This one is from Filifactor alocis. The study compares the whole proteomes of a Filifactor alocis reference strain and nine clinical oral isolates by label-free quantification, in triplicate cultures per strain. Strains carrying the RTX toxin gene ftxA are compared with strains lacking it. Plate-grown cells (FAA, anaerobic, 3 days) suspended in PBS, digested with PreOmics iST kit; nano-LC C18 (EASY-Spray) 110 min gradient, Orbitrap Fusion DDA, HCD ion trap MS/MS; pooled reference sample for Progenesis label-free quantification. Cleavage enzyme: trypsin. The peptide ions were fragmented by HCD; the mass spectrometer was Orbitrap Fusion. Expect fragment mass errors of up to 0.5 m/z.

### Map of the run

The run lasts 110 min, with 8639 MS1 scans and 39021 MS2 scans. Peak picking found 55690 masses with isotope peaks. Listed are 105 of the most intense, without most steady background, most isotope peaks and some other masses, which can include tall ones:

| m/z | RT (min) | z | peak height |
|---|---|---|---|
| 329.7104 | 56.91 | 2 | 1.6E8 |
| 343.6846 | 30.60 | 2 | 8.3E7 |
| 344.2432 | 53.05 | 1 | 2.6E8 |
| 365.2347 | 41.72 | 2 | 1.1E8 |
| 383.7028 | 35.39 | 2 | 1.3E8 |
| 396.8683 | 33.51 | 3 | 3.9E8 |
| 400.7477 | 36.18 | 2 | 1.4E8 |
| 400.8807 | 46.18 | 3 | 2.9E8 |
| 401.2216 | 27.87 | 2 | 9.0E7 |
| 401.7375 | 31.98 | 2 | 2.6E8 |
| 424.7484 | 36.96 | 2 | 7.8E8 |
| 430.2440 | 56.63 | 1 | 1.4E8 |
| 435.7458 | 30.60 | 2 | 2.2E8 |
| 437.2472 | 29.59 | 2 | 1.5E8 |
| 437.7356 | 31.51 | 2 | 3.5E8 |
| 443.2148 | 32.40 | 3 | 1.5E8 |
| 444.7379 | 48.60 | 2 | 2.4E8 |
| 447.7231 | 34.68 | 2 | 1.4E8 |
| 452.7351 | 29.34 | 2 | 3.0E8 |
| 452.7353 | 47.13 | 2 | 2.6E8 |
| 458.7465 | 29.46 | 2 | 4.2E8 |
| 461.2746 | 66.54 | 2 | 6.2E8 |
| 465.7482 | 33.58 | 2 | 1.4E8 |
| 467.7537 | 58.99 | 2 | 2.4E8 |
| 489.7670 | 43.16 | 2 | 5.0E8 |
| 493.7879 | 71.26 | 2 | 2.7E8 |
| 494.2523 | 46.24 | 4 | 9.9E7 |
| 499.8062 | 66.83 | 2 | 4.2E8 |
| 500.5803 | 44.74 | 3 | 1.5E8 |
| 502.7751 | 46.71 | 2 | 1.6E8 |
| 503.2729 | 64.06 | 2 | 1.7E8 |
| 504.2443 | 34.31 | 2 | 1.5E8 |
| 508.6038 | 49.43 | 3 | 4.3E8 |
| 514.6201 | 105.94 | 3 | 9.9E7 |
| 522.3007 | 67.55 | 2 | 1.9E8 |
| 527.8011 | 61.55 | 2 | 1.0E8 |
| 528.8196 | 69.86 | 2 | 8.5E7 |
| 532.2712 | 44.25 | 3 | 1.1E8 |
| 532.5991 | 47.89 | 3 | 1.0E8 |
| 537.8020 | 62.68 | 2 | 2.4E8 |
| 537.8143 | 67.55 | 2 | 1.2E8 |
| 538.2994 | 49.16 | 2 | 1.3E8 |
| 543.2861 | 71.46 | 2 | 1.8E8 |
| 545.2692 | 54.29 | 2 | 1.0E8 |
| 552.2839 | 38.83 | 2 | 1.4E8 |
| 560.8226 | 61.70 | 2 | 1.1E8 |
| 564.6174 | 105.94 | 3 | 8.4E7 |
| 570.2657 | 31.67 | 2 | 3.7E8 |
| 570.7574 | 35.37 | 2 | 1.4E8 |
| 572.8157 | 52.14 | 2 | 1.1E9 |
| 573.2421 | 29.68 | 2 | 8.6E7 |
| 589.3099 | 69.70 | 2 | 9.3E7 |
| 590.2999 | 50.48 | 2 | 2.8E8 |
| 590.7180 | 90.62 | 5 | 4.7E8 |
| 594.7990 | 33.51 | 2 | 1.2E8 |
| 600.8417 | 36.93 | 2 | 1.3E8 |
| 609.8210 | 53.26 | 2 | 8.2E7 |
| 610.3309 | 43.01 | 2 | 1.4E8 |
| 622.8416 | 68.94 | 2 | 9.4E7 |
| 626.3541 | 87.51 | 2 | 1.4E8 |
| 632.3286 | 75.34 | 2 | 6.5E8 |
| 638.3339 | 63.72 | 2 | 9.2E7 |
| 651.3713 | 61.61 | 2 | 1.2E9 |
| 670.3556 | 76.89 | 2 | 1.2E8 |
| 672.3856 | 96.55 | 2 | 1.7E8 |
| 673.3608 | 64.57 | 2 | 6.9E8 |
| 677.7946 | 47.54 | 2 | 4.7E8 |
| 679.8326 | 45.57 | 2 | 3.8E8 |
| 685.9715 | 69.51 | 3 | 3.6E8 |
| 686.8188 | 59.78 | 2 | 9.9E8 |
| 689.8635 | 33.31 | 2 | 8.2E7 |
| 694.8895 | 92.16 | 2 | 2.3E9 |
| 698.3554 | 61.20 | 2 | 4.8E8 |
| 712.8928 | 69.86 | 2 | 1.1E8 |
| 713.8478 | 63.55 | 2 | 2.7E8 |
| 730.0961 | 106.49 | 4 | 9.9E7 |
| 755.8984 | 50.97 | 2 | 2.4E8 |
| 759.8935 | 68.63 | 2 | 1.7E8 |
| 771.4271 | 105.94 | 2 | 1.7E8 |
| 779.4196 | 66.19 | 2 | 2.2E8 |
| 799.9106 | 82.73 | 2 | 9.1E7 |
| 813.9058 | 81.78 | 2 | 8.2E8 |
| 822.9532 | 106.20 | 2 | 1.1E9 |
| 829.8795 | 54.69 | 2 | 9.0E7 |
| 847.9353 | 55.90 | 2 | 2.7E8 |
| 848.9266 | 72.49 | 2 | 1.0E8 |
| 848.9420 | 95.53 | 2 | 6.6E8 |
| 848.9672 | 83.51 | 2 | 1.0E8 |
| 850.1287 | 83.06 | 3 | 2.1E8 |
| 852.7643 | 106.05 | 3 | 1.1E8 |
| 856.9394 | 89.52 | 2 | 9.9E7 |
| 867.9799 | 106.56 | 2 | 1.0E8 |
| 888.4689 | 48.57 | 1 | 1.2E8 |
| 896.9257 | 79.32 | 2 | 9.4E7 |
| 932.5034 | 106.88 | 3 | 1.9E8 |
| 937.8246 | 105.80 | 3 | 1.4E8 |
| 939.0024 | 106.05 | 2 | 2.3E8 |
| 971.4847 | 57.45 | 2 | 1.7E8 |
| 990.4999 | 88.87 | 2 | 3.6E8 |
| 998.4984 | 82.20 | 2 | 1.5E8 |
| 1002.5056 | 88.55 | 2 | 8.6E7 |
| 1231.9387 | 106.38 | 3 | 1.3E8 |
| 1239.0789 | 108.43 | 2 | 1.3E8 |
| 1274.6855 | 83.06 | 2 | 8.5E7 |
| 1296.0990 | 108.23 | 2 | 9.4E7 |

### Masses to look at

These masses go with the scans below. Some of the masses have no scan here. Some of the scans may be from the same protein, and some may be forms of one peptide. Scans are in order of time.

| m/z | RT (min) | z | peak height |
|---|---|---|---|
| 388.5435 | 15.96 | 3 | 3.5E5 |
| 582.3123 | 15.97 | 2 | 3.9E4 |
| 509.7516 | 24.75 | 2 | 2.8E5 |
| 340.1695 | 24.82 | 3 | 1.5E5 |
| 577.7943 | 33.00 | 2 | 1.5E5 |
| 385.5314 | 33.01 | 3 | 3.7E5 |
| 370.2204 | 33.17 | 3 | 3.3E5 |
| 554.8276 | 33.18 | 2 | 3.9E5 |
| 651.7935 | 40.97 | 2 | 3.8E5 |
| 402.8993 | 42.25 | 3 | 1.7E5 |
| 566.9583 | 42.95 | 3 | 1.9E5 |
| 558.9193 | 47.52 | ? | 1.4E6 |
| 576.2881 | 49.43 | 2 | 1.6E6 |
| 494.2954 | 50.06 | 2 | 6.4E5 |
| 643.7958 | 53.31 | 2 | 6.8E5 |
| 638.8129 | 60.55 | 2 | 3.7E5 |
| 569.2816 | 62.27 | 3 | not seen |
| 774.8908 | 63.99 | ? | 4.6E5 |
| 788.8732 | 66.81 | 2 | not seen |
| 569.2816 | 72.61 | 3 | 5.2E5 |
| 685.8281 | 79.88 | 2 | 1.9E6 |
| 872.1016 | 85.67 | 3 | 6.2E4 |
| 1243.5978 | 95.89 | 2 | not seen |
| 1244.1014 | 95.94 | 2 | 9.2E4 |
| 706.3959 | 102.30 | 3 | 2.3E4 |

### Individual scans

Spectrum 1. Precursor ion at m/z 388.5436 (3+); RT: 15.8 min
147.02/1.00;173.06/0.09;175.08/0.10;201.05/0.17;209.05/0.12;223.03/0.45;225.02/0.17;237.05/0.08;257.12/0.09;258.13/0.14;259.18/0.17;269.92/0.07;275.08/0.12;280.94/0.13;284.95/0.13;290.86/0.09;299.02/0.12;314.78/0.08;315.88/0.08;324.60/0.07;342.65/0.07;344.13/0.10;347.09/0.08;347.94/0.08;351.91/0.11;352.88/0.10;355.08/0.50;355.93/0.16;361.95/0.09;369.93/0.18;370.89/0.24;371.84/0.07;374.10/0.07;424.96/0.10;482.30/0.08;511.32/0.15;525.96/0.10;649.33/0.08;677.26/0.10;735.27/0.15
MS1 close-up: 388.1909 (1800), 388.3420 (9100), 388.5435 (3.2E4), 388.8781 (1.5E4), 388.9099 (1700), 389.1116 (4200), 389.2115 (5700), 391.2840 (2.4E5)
Assigned peaks: 147.02 y1; 173.06 a2; 201.05 b2; 257.12 y2-H2O; 275.08 y2; 324.60 y5 2+; 374.10 y3; 424.96 y7 2+; 482.30 y8 2+; 511.32 y4; 525.96 y9 2+; 735.27 y6
Proposed peptides:
1. LSDISHHVQK, 0.99

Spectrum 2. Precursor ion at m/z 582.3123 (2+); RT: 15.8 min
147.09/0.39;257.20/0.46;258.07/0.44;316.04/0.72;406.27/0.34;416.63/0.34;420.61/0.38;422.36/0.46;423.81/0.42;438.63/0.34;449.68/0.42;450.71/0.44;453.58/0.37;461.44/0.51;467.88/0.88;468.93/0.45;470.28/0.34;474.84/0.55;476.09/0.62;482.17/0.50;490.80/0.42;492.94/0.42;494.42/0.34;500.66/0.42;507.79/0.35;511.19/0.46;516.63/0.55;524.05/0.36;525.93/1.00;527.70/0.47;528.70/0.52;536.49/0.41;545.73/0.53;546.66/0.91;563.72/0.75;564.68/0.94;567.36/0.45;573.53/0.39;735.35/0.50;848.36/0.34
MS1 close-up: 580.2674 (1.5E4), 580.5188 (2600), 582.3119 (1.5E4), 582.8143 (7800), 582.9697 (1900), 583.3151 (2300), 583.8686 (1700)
Same neutral mass as scan 1, at another charge and at about the same time. The peaks in common include scan 1's y1, y4, y6, y8 2+ and y9 2+.
Assigned peaks: 147.09 y1; 316.04 b3; 482.17 y8 2+; 511.19 y4; 525.93 y9 2+; 573.53 prec-H2O 2+; 735.35 y6; 848.36 y7
Proposed peptides:
1. LSDISHHVQK, 0.99

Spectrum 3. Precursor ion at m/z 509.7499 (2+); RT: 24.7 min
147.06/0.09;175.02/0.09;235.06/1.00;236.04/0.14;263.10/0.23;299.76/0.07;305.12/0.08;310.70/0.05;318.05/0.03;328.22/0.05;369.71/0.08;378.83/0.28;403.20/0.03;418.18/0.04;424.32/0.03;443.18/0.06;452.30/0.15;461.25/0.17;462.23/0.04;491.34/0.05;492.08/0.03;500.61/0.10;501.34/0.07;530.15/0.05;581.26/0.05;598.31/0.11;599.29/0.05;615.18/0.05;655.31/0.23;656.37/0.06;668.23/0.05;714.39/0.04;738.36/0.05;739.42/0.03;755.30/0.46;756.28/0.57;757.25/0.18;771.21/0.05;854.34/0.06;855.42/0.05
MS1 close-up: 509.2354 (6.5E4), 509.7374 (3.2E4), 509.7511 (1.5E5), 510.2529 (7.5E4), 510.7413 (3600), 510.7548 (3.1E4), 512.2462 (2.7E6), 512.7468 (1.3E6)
Assigned peaks: 147.06 y1; 235.06 a2; 263.10 b2; 299.76 y6 2+; 305.12 y3; 328.22 y7 2+; 369.71 y8-H2O 2+; 378.83 y8 2+; 403.20 b4-H2O; 452.30 y9 2+; 461.25 y5; 462.23 y5 13C; 500.61 prec-H2O 2+; 530.15 a5; 581.26 y6-NH3; 598.31 y6; 599.29 y6 13C; 615.18 b6; 655.31 y7; 656.37 y7 13C; 714.39 b7; 738.36 y8-H2O; 756.28 y8; 757.25 y8 13C; 771.21 b8; 854.34 b9-H2O
Proposed peptides:
1. DFTGHGVGTK, 0.99

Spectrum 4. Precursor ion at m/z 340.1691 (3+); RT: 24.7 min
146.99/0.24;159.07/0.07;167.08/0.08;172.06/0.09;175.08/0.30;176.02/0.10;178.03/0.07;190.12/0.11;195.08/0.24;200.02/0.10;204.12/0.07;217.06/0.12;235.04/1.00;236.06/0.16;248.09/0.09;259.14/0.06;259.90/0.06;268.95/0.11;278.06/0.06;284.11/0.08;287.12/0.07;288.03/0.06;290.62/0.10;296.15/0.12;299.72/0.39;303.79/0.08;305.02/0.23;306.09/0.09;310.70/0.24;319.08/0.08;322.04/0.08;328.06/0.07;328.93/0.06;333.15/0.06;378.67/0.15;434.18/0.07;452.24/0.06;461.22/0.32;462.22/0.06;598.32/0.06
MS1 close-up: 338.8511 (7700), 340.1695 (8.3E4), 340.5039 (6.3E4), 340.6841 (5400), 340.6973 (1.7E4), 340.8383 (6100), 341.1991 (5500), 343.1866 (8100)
The same neutral mass as scan 3, at another charge and at about the same time. Shared peaks include that scan's y1, y3, y5, y6, y6 2+, y7 2+, y8 2+ and y9 2+.
Assigned peaks: 146.99 y1; 235.04 a2; 248.09 y2; 287.12 y3-H2O; 299.72 y6 2+; 305.02 y3; 328.06 y7 2+; 378.67 y8 2+; 452.24 y9 2+; 461.22 y5; 462.22 y5 13C; 598.32 y6
Proposed peptides:
1. DFTGHGVGTK, 0.99

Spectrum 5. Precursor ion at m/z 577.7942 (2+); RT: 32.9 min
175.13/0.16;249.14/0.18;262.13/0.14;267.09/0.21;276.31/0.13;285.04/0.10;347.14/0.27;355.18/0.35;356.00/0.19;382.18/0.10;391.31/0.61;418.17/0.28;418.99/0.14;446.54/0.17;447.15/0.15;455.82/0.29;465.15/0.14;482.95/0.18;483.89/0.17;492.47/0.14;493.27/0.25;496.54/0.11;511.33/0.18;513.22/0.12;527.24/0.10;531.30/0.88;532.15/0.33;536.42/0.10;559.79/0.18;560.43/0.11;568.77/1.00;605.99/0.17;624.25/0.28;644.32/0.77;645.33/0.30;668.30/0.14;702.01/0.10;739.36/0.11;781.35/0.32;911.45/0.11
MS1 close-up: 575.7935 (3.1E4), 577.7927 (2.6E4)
Assigned peaks: 175.13 y1; 347.14 y3; 391.31 y7 2+; 418.17 y4; 455.82 y8 2+; 513.22 y9 2+ or y5-H2O; 531.30 y5; 532.15 y5 13C; 568.77 prec-H2O 2+; 624.25 b5; 644.32 y6; 645.33 y6 13C; 781.35 y7
Proposed peptides:
1. EDEHLIAATR, 0.99

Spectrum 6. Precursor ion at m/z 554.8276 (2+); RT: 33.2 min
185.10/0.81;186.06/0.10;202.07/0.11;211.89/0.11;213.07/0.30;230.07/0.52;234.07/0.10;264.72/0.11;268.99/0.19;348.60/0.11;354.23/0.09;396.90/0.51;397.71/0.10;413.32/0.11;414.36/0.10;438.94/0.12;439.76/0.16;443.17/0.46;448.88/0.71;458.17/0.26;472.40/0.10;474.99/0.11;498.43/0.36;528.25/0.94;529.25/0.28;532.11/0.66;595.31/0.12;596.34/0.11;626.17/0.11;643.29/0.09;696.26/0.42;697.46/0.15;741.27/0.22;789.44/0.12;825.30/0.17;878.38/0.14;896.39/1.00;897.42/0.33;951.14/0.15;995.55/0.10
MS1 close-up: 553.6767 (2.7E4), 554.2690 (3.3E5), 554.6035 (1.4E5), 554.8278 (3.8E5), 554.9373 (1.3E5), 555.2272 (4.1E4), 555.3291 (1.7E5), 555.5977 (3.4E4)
Assigned peaks: 185.10 a2; 213.07 b2; 348.60 y6 2+; 413.32 y7 2+ or b4; 439.76 y8-H2O 2+; 448.88 y8 2+; 458.17 y4; 498.43 y9 2+; 595.31 y5; 696.26 y6; 825.30 y7; 878.38 y8-H2O; 896.39 y8; 897.42 y8 13C; 995.55 y9
Proposed peptides:
1. IVAETHAVLR, 0.99

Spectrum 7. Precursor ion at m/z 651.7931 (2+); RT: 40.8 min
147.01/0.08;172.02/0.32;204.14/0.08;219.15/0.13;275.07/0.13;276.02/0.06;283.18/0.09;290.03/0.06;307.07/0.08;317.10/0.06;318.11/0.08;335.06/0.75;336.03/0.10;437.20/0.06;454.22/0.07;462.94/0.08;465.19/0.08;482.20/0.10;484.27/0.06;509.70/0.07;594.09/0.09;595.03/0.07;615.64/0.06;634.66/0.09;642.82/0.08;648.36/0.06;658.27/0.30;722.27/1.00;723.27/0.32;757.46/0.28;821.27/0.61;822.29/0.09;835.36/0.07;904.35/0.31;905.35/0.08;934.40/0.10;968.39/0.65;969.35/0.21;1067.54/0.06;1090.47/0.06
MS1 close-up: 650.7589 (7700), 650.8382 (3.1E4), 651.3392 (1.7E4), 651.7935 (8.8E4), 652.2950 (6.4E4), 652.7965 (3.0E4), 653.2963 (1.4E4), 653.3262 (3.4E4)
Assigned peaks: 147.01 y1; 172.02 b2; 204.14 y2; 275.07 y3; 307.07 a3; 317.10 b3-H2O; 318.11 b3-NH3; 335.06 b3; 454.22 a4; 465.19 b4-NH3; 482.20 b4; 642.82 prec-H2O 2+; 648.36 y6-NH3; 722.27 y7; 723.27 y7 13C; 821.27 y8; 822.29 y8 13C; 968.39 y9; 969.35 y9 13C
Proposed peptides:
1. NGYFVGNM(ox)EAGK, 0.99

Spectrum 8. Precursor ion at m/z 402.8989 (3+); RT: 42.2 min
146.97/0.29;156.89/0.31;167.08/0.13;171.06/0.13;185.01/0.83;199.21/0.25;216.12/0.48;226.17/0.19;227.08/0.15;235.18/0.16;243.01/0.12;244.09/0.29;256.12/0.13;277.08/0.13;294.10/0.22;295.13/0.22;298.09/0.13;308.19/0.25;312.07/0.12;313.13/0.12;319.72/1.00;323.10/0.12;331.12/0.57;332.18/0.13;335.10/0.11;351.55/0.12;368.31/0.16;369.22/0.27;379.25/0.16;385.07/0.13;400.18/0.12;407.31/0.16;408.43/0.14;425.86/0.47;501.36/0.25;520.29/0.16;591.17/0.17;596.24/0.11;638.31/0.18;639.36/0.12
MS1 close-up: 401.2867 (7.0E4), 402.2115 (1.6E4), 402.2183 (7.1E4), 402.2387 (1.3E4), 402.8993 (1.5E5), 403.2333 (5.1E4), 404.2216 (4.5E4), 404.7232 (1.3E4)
Assigned peaks: 146.97 y1; 216.12 a2; 244.09 b2; 313.13 y3-H2O; 319.72 y6 2+; 331.12 y3; 369.22 y7 2+; 425.86 y8 2+; 638.31 y6
Proposed peptides:
1. NEIIVHGIPSK, 0.99

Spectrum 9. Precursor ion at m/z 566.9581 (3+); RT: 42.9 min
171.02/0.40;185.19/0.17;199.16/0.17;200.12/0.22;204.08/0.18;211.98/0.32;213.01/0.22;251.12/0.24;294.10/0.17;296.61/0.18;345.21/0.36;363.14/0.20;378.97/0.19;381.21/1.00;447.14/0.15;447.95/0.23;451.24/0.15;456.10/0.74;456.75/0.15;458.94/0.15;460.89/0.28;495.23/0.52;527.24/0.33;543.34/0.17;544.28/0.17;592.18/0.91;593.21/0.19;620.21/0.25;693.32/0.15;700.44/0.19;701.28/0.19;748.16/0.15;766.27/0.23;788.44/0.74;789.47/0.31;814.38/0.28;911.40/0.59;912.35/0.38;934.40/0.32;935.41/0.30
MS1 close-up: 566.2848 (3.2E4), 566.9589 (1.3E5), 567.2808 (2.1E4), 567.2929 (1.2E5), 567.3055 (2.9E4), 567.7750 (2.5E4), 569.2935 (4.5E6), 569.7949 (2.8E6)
Assigned peaks: 251.12 b2; 296.61 b5 2+; 345.21 b6 2+; 363.14 y3-H2O or b3-NH3; 381.21 y3; 456.10 y8 2+; 495.23 b4; 592.18 b5; 593.21 b5 13C; 700.44 y6; 788.44 b7; 789.47 b7 13C; 814.38 y7; 911.40 y8; 912.35 y8 13C
Proposed peptides:
1. LHEDPPVPNYGVPHK, 0.98

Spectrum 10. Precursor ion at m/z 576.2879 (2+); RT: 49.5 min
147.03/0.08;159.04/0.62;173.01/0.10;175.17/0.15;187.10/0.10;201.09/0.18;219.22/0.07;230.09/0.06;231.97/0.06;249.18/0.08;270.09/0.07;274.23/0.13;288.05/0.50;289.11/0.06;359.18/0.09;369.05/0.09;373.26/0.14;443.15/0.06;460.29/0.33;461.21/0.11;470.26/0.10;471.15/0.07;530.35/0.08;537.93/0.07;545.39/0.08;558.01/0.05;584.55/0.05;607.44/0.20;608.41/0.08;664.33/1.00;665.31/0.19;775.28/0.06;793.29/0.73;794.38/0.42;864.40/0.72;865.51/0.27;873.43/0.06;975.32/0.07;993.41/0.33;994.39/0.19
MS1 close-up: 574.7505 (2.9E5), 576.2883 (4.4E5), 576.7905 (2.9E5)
Assigned peaks: 159.04 b2; 175.17 y1; 270.09 b3-H2O; 274.23 y2; 288.05 b3; 359.18 b4; 373.26 y3; 443.15 y4-NH3; 460.29 y4; 461.21 y4 13C; 470.26 b5-H2O; 545.39 b6; 607.44 y5; 608.41 y5 13C; 664.33 y6; 665.31 y6 13C; 775.28 y7-H2O; 793.29 y7; 794.38 y7 13C; 864.40 y8; 865.51 y8 13C; 975.32 y9-H2O; 993.41 y9; 994.39 y9 13C
Proposed peptides:
1. SAEAEGFSVVR, 0.99

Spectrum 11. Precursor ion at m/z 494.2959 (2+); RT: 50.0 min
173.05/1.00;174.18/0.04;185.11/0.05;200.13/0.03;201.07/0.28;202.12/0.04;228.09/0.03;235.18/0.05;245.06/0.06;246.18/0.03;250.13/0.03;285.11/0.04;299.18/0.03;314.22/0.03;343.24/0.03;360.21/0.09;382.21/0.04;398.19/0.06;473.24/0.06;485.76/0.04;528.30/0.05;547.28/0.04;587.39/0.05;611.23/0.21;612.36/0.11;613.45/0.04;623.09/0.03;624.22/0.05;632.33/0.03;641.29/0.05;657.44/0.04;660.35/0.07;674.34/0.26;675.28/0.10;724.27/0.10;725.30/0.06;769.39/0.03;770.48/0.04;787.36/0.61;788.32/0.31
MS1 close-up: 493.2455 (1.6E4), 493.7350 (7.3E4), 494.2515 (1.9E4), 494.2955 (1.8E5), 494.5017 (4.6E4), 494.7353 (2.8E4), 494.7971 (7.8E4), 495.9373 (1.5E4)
Assigned peaks: 173.05 a2; 201.07 b2; 228.09 y2-H2O; 246.18 y2; 314.22 b3; 343.24 y3-NH3; 360.21 y3; 473.24 y4; 587.39 y5; 611.23 b6-NH3; 612.36 b6-NH3 13C; 674.34 y6; 675.28 y6 13C; 724.27 b7-H2O; 769.39 y7-H2O; 770.48 y7-NH3; 787.36 y7; 788.32 y7 13C
Proposed peptides:
1. TVLSNLNVK, 0.99

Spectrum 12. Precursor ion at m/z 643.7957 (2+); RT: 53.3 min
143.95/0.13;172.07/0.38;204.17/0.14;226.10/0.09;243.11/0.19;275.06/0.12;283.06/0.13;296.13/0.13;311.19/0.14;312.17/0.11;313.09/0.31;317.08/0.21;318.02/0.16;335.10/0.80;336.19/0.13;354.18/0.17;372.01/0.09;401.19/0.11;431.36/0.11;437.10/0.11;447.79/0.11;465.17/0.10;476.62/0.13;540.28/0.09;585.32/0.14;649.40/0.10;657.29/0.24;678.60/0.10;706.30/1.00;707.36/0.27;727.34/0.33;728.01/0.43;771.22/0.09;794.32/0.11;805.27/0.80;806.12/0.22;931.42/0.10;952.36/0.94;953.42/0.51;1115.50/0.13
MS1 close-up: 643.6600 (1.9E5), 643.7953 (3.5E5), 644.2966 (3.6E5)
Compared with scan 7, the neutral mass is about 15.99 Da lighter. The peaks in common include scan 7's b2, b3, y2 and y3. Shifted by that mass: that scan's y7 to 706.30, y8 to 805.27, y9 to 952.36.
Assigned peaks: 143.95 a2; 172.07 b2; 204.17 y2; 275.06 y3; 317.08 b3-H2O; 335.10 b3; 465.17 b4-NH3; 476.62 y9 2+; 649.40 y6; 706.30 y7; 707.36 y7 13C; 805.27 y8; 806.12 y8 13C; 952.36 y9; 953.42 y9 13C; 1115.50 y10
Proposed peptides:
1. NGYFVGNMEAGK, 0.99

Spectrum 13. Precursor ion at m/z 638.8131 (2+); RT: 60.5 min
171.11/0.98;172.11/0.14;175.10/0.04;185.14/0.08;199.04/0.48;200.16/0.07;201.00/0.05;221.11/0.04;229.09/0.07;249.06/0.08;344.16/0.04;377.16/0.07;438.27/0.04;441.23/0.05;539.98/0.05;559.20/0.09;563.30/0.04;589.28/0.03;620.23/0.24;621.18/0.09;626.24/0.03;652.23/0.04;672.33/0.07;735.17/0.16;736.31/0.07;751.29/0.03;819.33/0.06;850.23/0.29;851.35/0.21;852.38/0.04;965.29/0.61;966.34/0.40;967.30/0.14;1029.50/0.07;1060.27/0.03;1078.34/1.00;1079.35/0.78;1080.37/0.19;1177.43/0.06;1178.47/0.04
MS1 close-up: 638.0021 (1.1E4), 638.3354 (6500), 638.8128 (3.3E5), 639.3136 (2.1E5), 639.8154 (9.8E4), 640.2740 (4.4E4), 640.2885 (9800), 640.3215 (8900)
Assigned peaks: 171.11 a2; 175.10 y1; 199.04 b2; 377.16 y3; 563.30 y4; 589.28 y10 2+; 620.23 y5; 621.18 y5 13C; 735.17 y6; 736.31 y6 13C; 850.23 y7; 965.29 y8; 966.34 y8 13C; 1060.27 y9-H2O; 1078.34 y9; 1079.35 y9 13C; 1177.43 y10; 1178.47 y10 13C
Proposed peptides:
1. VVIDDDGWTTR, 0.99

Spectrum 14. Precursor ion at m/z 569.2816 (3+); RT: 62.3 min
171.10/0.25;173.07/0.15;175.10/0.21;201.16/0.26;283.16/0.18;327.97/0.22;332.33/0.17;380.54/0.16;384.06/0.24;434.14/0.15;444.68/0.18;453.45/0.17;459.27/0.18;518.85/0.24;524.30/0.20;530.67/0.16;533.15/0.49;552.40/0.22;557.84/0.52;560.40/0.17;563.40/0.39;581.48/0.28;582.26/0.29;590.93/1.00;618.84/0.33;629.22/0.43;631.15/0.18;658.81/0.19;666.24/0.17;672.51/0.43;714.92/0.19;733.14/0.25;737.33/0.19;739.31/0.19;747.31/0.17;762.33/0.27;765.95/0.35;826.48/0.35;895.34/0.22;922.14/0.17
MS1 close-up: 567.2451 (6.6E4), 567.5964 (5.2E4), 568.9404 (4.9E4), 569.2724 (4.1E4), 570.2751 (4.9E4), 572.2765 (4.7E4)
Assigned peaks: 175.10 y1; 327.97 y3-H2O; 384.06 y7 2+; 459.27 y4; 524.30 y10-H2O 2+; 533.15 y10 2+; 563.40 prec-H2O 3+; 590.93 y11 2+; 629.22 y6; 672.51 y12 2+; 895.34 y8
Proposed peptides:
1. QSFYDGIEHAVIGNR, 0.99

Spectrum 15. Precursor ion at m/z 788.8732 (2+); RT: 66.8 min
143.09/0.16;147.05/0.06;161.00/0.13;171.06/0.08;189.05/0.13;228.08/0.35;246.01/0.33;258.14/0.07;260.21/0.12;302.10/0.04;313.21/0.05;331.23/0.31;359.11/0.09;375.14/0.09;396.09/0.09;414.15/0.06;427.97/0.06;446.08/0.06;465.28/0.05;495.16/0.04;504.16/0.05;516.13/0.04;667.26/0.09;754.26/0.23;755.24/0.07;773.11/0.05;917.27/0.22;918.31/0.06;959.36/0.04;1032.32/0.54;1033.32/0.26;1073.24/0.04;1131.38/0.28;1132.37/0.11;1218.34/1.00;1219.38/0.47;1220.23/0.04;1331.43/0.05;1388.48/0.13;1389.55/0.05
Assigned peaks: 147.05 y1; 161.00 a2; 171.06 b2-H2O; 189.05 b2; 228.08 b3-H2O; 246.01 b3; 260.21 y2; 359.11 b4; 375.14 y3; 446.08 b5; 504.16 y4; 667.26 y5; 754.26 y6; 755.24 y6 13C; 917.27 y7; 918.31 y7 13C; 1032.32 y8; 1033.32 y8 13C; 1073.24 b10; 1131.38 y9; 1132.37 y9 13C; 1218.34 y10; 1219.38 y10 13C; 1331.43 y11; 1388.48 y12; 1389.55 y12 13C
Proposed peptides:
1. TSGISVDYSYEDLK, 0.99

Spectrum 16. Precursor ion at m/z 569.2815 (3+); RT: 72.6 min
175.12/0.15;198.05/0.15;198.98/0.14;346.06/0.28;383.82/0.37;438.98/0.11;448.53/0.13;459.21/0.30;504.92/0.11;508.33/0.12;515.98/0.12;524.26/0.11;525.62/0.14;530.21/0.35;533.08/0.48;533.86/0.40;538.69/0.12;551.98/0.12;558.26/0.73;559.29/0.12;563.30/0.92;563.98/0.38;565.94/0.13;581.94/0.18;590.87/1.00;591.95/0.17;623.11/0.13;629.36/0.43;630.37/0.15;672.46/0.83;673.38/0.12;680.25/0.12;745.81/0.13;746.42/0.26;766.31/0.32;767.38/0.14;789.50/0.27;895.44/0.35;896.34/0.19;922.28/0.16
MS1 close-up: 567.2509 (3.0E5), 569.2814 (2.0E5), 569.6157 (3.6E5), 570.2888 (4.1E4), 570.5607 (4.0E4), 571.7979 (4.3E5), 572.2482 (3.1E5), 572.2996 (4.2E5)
The same precursor as scan 14, but 10 min later. The peaks in common include that scan's y1, y4, y6, y7 2+, y8, y10 2+, y11 2+ and y12 2+.
Assigned peaks: 175.12 y1; 198.05 b2-H2O; 346.06 y3 or b3-NH3; 383.82 y7 2+; 448.53 y8 2+ or y12 3+; 459.21 y4; 504.92 y9 2+; 524.26 y10-H2O 2+; 530.21 b9-H2O 2+; 533.08 y10 2+; 558.26 y5; 559.29 y5 13C; 563.30 prec-H2O 3+; 565.94 b10-H2O 2+; 581.94 y11-H2O 2+; 590.87 y11 2+; 623.11 b5-H2O; 629.36 y6; 630.37 y6 13C; 672.46 y12 2+; 680.25 b6-H2O; 745.81 y13 2+; 766.31 b14 2+ or y7; 789.50 y14 2+; 895.44 y8; 896.34 y8 13C
Proposed peptides:
1. QSFYDGIEHAVIGNR, 0.99

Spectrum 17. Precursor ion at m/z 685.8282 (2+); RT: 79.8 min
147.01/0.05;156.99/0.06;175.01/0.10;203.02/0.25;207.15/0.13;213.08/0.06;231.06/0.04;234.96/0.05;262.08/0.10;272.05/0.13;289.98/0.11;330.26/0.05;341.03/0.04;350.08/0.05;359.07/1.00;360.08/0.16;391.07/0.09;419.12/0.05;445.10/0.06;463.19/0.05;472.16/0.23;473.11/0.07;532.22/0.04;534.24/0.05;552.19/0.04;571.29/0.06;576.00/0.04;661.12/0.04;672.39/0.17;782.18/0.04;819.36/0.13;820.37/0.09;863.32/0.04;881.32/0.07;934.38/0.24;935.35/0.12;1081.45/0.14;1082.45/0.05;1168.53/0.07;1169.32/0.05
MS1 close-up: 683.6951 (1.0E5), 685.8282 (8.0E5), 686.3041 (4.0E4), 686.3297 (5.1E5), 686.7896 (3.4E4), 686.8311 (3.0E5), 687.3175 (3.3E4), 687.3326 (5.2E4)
Assigned peaks: 147.01 y1; 175.01 a2; 203.02 b2; 262.08 y2; 272.05 b3-H2O; 289.98 b3; 341.03 y3-H2O; 359.07 y3; 360.08 y3 13C; 419.12 b4-H2O; 472.16 y4; 473.11 y4 13C; 532.22 y9-H2O 2+; 534.24 b5-H2O; 552.19 b5; 571.29 y5; 672.39 y6; 782.18 b7-H2O; 819.36 y7; 881.32 b8-H2O; 934.38 y8; 935.35 y8 13C; 1081.45 y9; 1082.45 y9 13C; 1168.53 y10
Proposed peptides:
1. SDSFDFTVIPDK, 0.99

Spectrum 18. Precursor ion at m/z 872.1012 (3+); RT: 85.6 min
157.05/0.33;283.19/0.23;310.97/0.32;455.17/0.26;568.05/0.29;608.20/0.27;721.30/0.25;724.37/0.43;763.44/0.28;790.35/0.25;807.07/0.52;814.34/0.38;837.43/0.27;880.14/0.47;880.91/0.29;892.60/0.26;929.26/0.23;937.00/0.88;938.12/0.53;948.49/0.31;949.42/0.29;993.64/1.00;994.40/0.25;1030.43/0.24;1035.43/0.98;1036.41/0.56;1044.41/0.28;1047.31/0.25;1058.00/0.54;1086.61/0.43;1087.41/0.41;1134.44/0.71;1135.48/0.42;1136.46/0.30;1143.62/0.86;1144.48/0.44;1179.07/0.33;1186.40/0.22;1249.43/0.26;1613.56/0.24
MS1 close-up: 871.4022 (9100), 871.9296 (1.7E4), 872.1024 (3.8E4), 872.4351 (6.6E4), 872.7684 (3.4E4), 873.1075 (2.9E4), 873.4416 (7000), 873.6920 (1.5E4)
Assigned peaks: 157.05 b2; 568.05 y10 2+; 724.37 b8-H2O; 763.44 y13 2+; 790.35 y6; 807.07 y14 2+; 837.43 b9-H2O; 880.14 y15 2+; 937.00 y16 2+; 948.49 y8; 993.64 y17 2+; 1035.43 y9; 1036.41 y9 13C; 1058.00 y18 2+; 1086.61 y19 2+; 1134.44 y10; 1135.48 y10 13C; 1143.62 y20 2+; 1179.07 y21 2+; 1249.43 y11
Proposed peptides:
1. VGTANGEIIFSFEDVSGTMQEVRK, 0.99

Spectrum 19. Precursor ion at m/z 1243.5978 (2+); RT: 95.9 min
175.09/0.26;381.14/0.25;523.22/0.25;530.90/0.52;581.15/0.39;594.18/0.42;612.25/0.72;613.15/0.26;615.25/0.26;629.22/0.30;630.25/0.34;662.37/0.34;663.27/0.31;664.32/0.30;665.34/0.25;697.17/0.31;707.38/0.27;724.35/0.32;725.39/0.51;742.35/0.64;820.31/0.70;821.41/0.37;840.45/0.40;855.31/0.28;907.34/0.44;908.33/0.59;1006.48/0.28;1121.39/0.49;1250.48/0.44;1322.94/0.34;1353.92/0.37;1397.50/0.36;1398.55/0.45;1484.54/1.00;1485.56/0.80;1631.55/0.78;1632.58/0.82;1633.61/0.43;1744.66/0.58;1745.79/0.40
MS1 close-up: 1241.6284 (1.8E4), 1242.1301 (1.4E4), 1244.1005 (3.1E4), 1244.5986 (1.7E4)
Against scan 18, the neutral mass is about 128.10 Da lighter. Moved by the same mass: scan 18's y6 to 662.37 (y5 here), y8 to 820.31 (y7 here), y9 to 907.34 (y8 here), y10 to 1006.48 (y9 here), y11 to 1121.39 (y10 here).
Assigned peaks: 175.09 y1; 629.22 b7; 662.37 y5; 742.35 b8; 820.31 y7; 821.41 y7 13C; 855.31 b9; 907.34 y8; 1006.48 y9; 1121.39 y10; 1250.48 y11; 1397.50 y12; 1484.54 y13; 1485.56 y13 13C; 1631.55 y14; 1632.58 y14 13C; 1744.66 y15; 1745.79 y15 13C
Proposed peptides:
1. VGTANGEIIFSFEDVSGTMQEVR, 0.99

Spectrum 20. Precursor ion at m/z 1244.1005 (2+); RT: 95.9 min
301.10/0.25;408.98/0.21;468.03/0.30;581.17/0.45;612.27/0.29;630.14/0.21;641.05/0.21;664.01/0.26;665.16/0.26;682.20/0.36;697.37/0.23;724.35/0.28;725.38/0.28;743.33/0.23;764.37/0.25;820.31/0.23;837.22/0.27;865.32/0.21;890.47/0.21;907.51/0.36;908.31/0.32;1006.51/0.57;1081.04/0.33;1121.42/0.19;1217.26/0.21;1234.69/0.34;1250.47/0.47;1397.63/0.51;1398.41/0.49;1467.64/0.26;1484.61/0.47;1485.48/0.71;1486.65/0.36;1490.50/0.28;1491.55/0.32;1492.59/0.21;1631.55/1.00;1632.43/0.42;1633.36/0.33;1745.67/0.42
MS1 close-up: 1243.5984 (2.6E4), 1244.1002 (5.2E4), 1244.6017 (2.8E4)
Assigned peaks: 301.10 a4; 612.27 b7-NH3; 724.35 b8-H2O; 743.33 y13 2+; 820.31 y7; 837.22 b9-H2O; 890.47 y8-NH3; 907.51 y8; 1006.51 y9; 1121.42 y10; 1234.69 prec-H2O 2+; 1250.47 y11; 1397.63 y12; 1467.64 y13-NH3; 1484.61 y13; 1631.55 y14; 1632.43 y14 13C
Proposed peptides:
1. VGTANGEIIFSFEDVSGTMQEVR at M+1, 0.75
2. VGTAN(deam)GEIIFSFEDVSGTMQEVR, 0.15

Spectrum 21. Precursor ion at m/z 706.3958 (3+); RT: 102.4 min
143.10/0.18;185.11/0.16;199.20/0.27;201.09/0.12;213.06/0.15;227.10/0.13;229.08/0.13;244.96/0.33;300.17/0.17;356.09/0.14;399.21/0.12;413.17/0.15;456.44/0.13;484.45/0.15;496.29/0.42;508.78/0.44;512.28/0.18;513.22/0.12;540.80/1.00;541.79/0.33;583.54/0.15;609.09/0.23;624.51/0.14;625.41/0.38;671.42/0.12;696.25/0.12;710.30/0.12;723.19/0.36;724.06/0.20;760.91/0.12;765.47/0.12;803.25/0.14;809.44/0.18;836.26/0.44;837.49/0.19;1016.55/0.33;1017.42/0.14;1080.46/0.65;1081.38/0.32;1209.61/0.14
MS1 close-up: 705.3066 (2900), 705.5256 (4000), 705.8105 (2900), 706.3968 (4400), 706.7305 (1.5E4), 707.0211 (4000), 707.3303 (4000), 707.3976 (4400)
Assigned peaks: 199.20 a2; 227.10 b2; 356.09 b3; 413.17 b4; 496.29 y4; 540.80 y9 2+; 609.09 y5; 625.41 b6; 723.19 y6; 724.06 y6 13C; 809.44 b8; 836.26 y7; 1080.46 y9; 1081.38 y9 13C; 1209.61 y10
Proposed peptides:
1. LLEGLVIAVEPM(ox)INIGTYR, 0.99

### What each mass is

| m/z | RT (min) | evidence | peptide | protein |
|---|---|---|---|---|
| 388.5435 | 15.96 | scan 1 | LSDISHHVQK | map |
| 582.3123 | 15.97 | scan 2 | LSDISHHVQK | map |
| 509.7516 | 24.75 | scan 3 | DFTGHGVGTK | map |
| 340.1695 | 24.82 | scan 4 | DFTGHGVGTK | map |
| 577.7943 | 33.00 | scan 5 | EDEHLIAATR | map |
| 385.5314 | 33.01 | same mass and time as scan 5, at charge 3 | EDEHLIAATR | map |
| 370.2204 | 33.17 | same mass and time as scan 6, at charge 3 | IVAETHAVLR | map |
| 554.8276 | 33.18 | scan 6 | IVAETHAVLR | map |
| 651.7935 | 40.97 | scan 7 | NGYFVGNM(ox)EAGK | S-layer domain protein (D6GTL4) |
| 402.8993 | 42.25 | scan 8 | NEIIVHGIPSK | map |
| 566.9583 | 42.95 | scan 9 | LHEDPPVPNYGVPHK | map |
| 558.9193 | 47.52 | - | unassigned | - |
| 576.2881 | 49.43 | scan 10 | SAEAEGFSVVR | map |
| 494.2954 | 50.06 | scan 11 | TVLSNLNVK | S-layer domain protein (D6GTL4) |
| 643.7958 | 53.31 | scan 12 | NGYFVGNMEAGK | S-layer domain protein (D6GTL4) |
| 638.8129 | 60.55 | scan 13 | VVIDDDGWTTR | map |
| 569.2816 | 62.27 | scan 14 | QSFYDGIEHAVIGNR | map |
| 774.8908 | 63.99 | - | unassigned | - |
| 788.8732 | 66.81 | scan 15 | TSGISVDYSYEDLK | S-layer domain protein (D6GTL4) |
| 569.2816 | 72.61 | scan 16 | QSFYDGIEHAVIGNR | map |
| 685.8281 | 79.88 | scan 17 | SDSFDFTVIPDK | S-layer domain protein (D6GTL4) |
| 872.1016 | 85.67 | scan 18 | VGTANGEIIFSFEDVSGTMQEVRK | S-layer domain protein (D6GTL4) |
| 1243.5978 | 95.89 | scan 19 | VGTANGEIIFSFEDVSGTMQEVR | S-layer domain protein (D6GTL4) |
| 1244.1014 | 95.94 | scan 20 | VGTANGEIIFSFEDVSGTMQEVR at M+1 (uncertain) | S-layer domain protein (D6GTL4) |
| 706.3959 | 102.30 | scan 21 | LLEGLVIAVEPM(ox)INIGTYR | map |

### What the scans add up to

- Scans 1, 2, 3, 4, 5, 6, 8, 9, 10, 13, 14, 16 and 21: 10 peptides of Methionine aminopeptidase (map, D6GQ50). These scans cover residues 19-28, 72-82, 119-189 and 193-222 of its 249 residues.
- Scans 7, 11, 12, 15, 17, 18, 19 and 20: 6 peptides of S-layer domain protein (HMPREF0389_01452, D6GTL4). These scans cover residues 507-520, 570-578 and 589-636 of its 699 residues.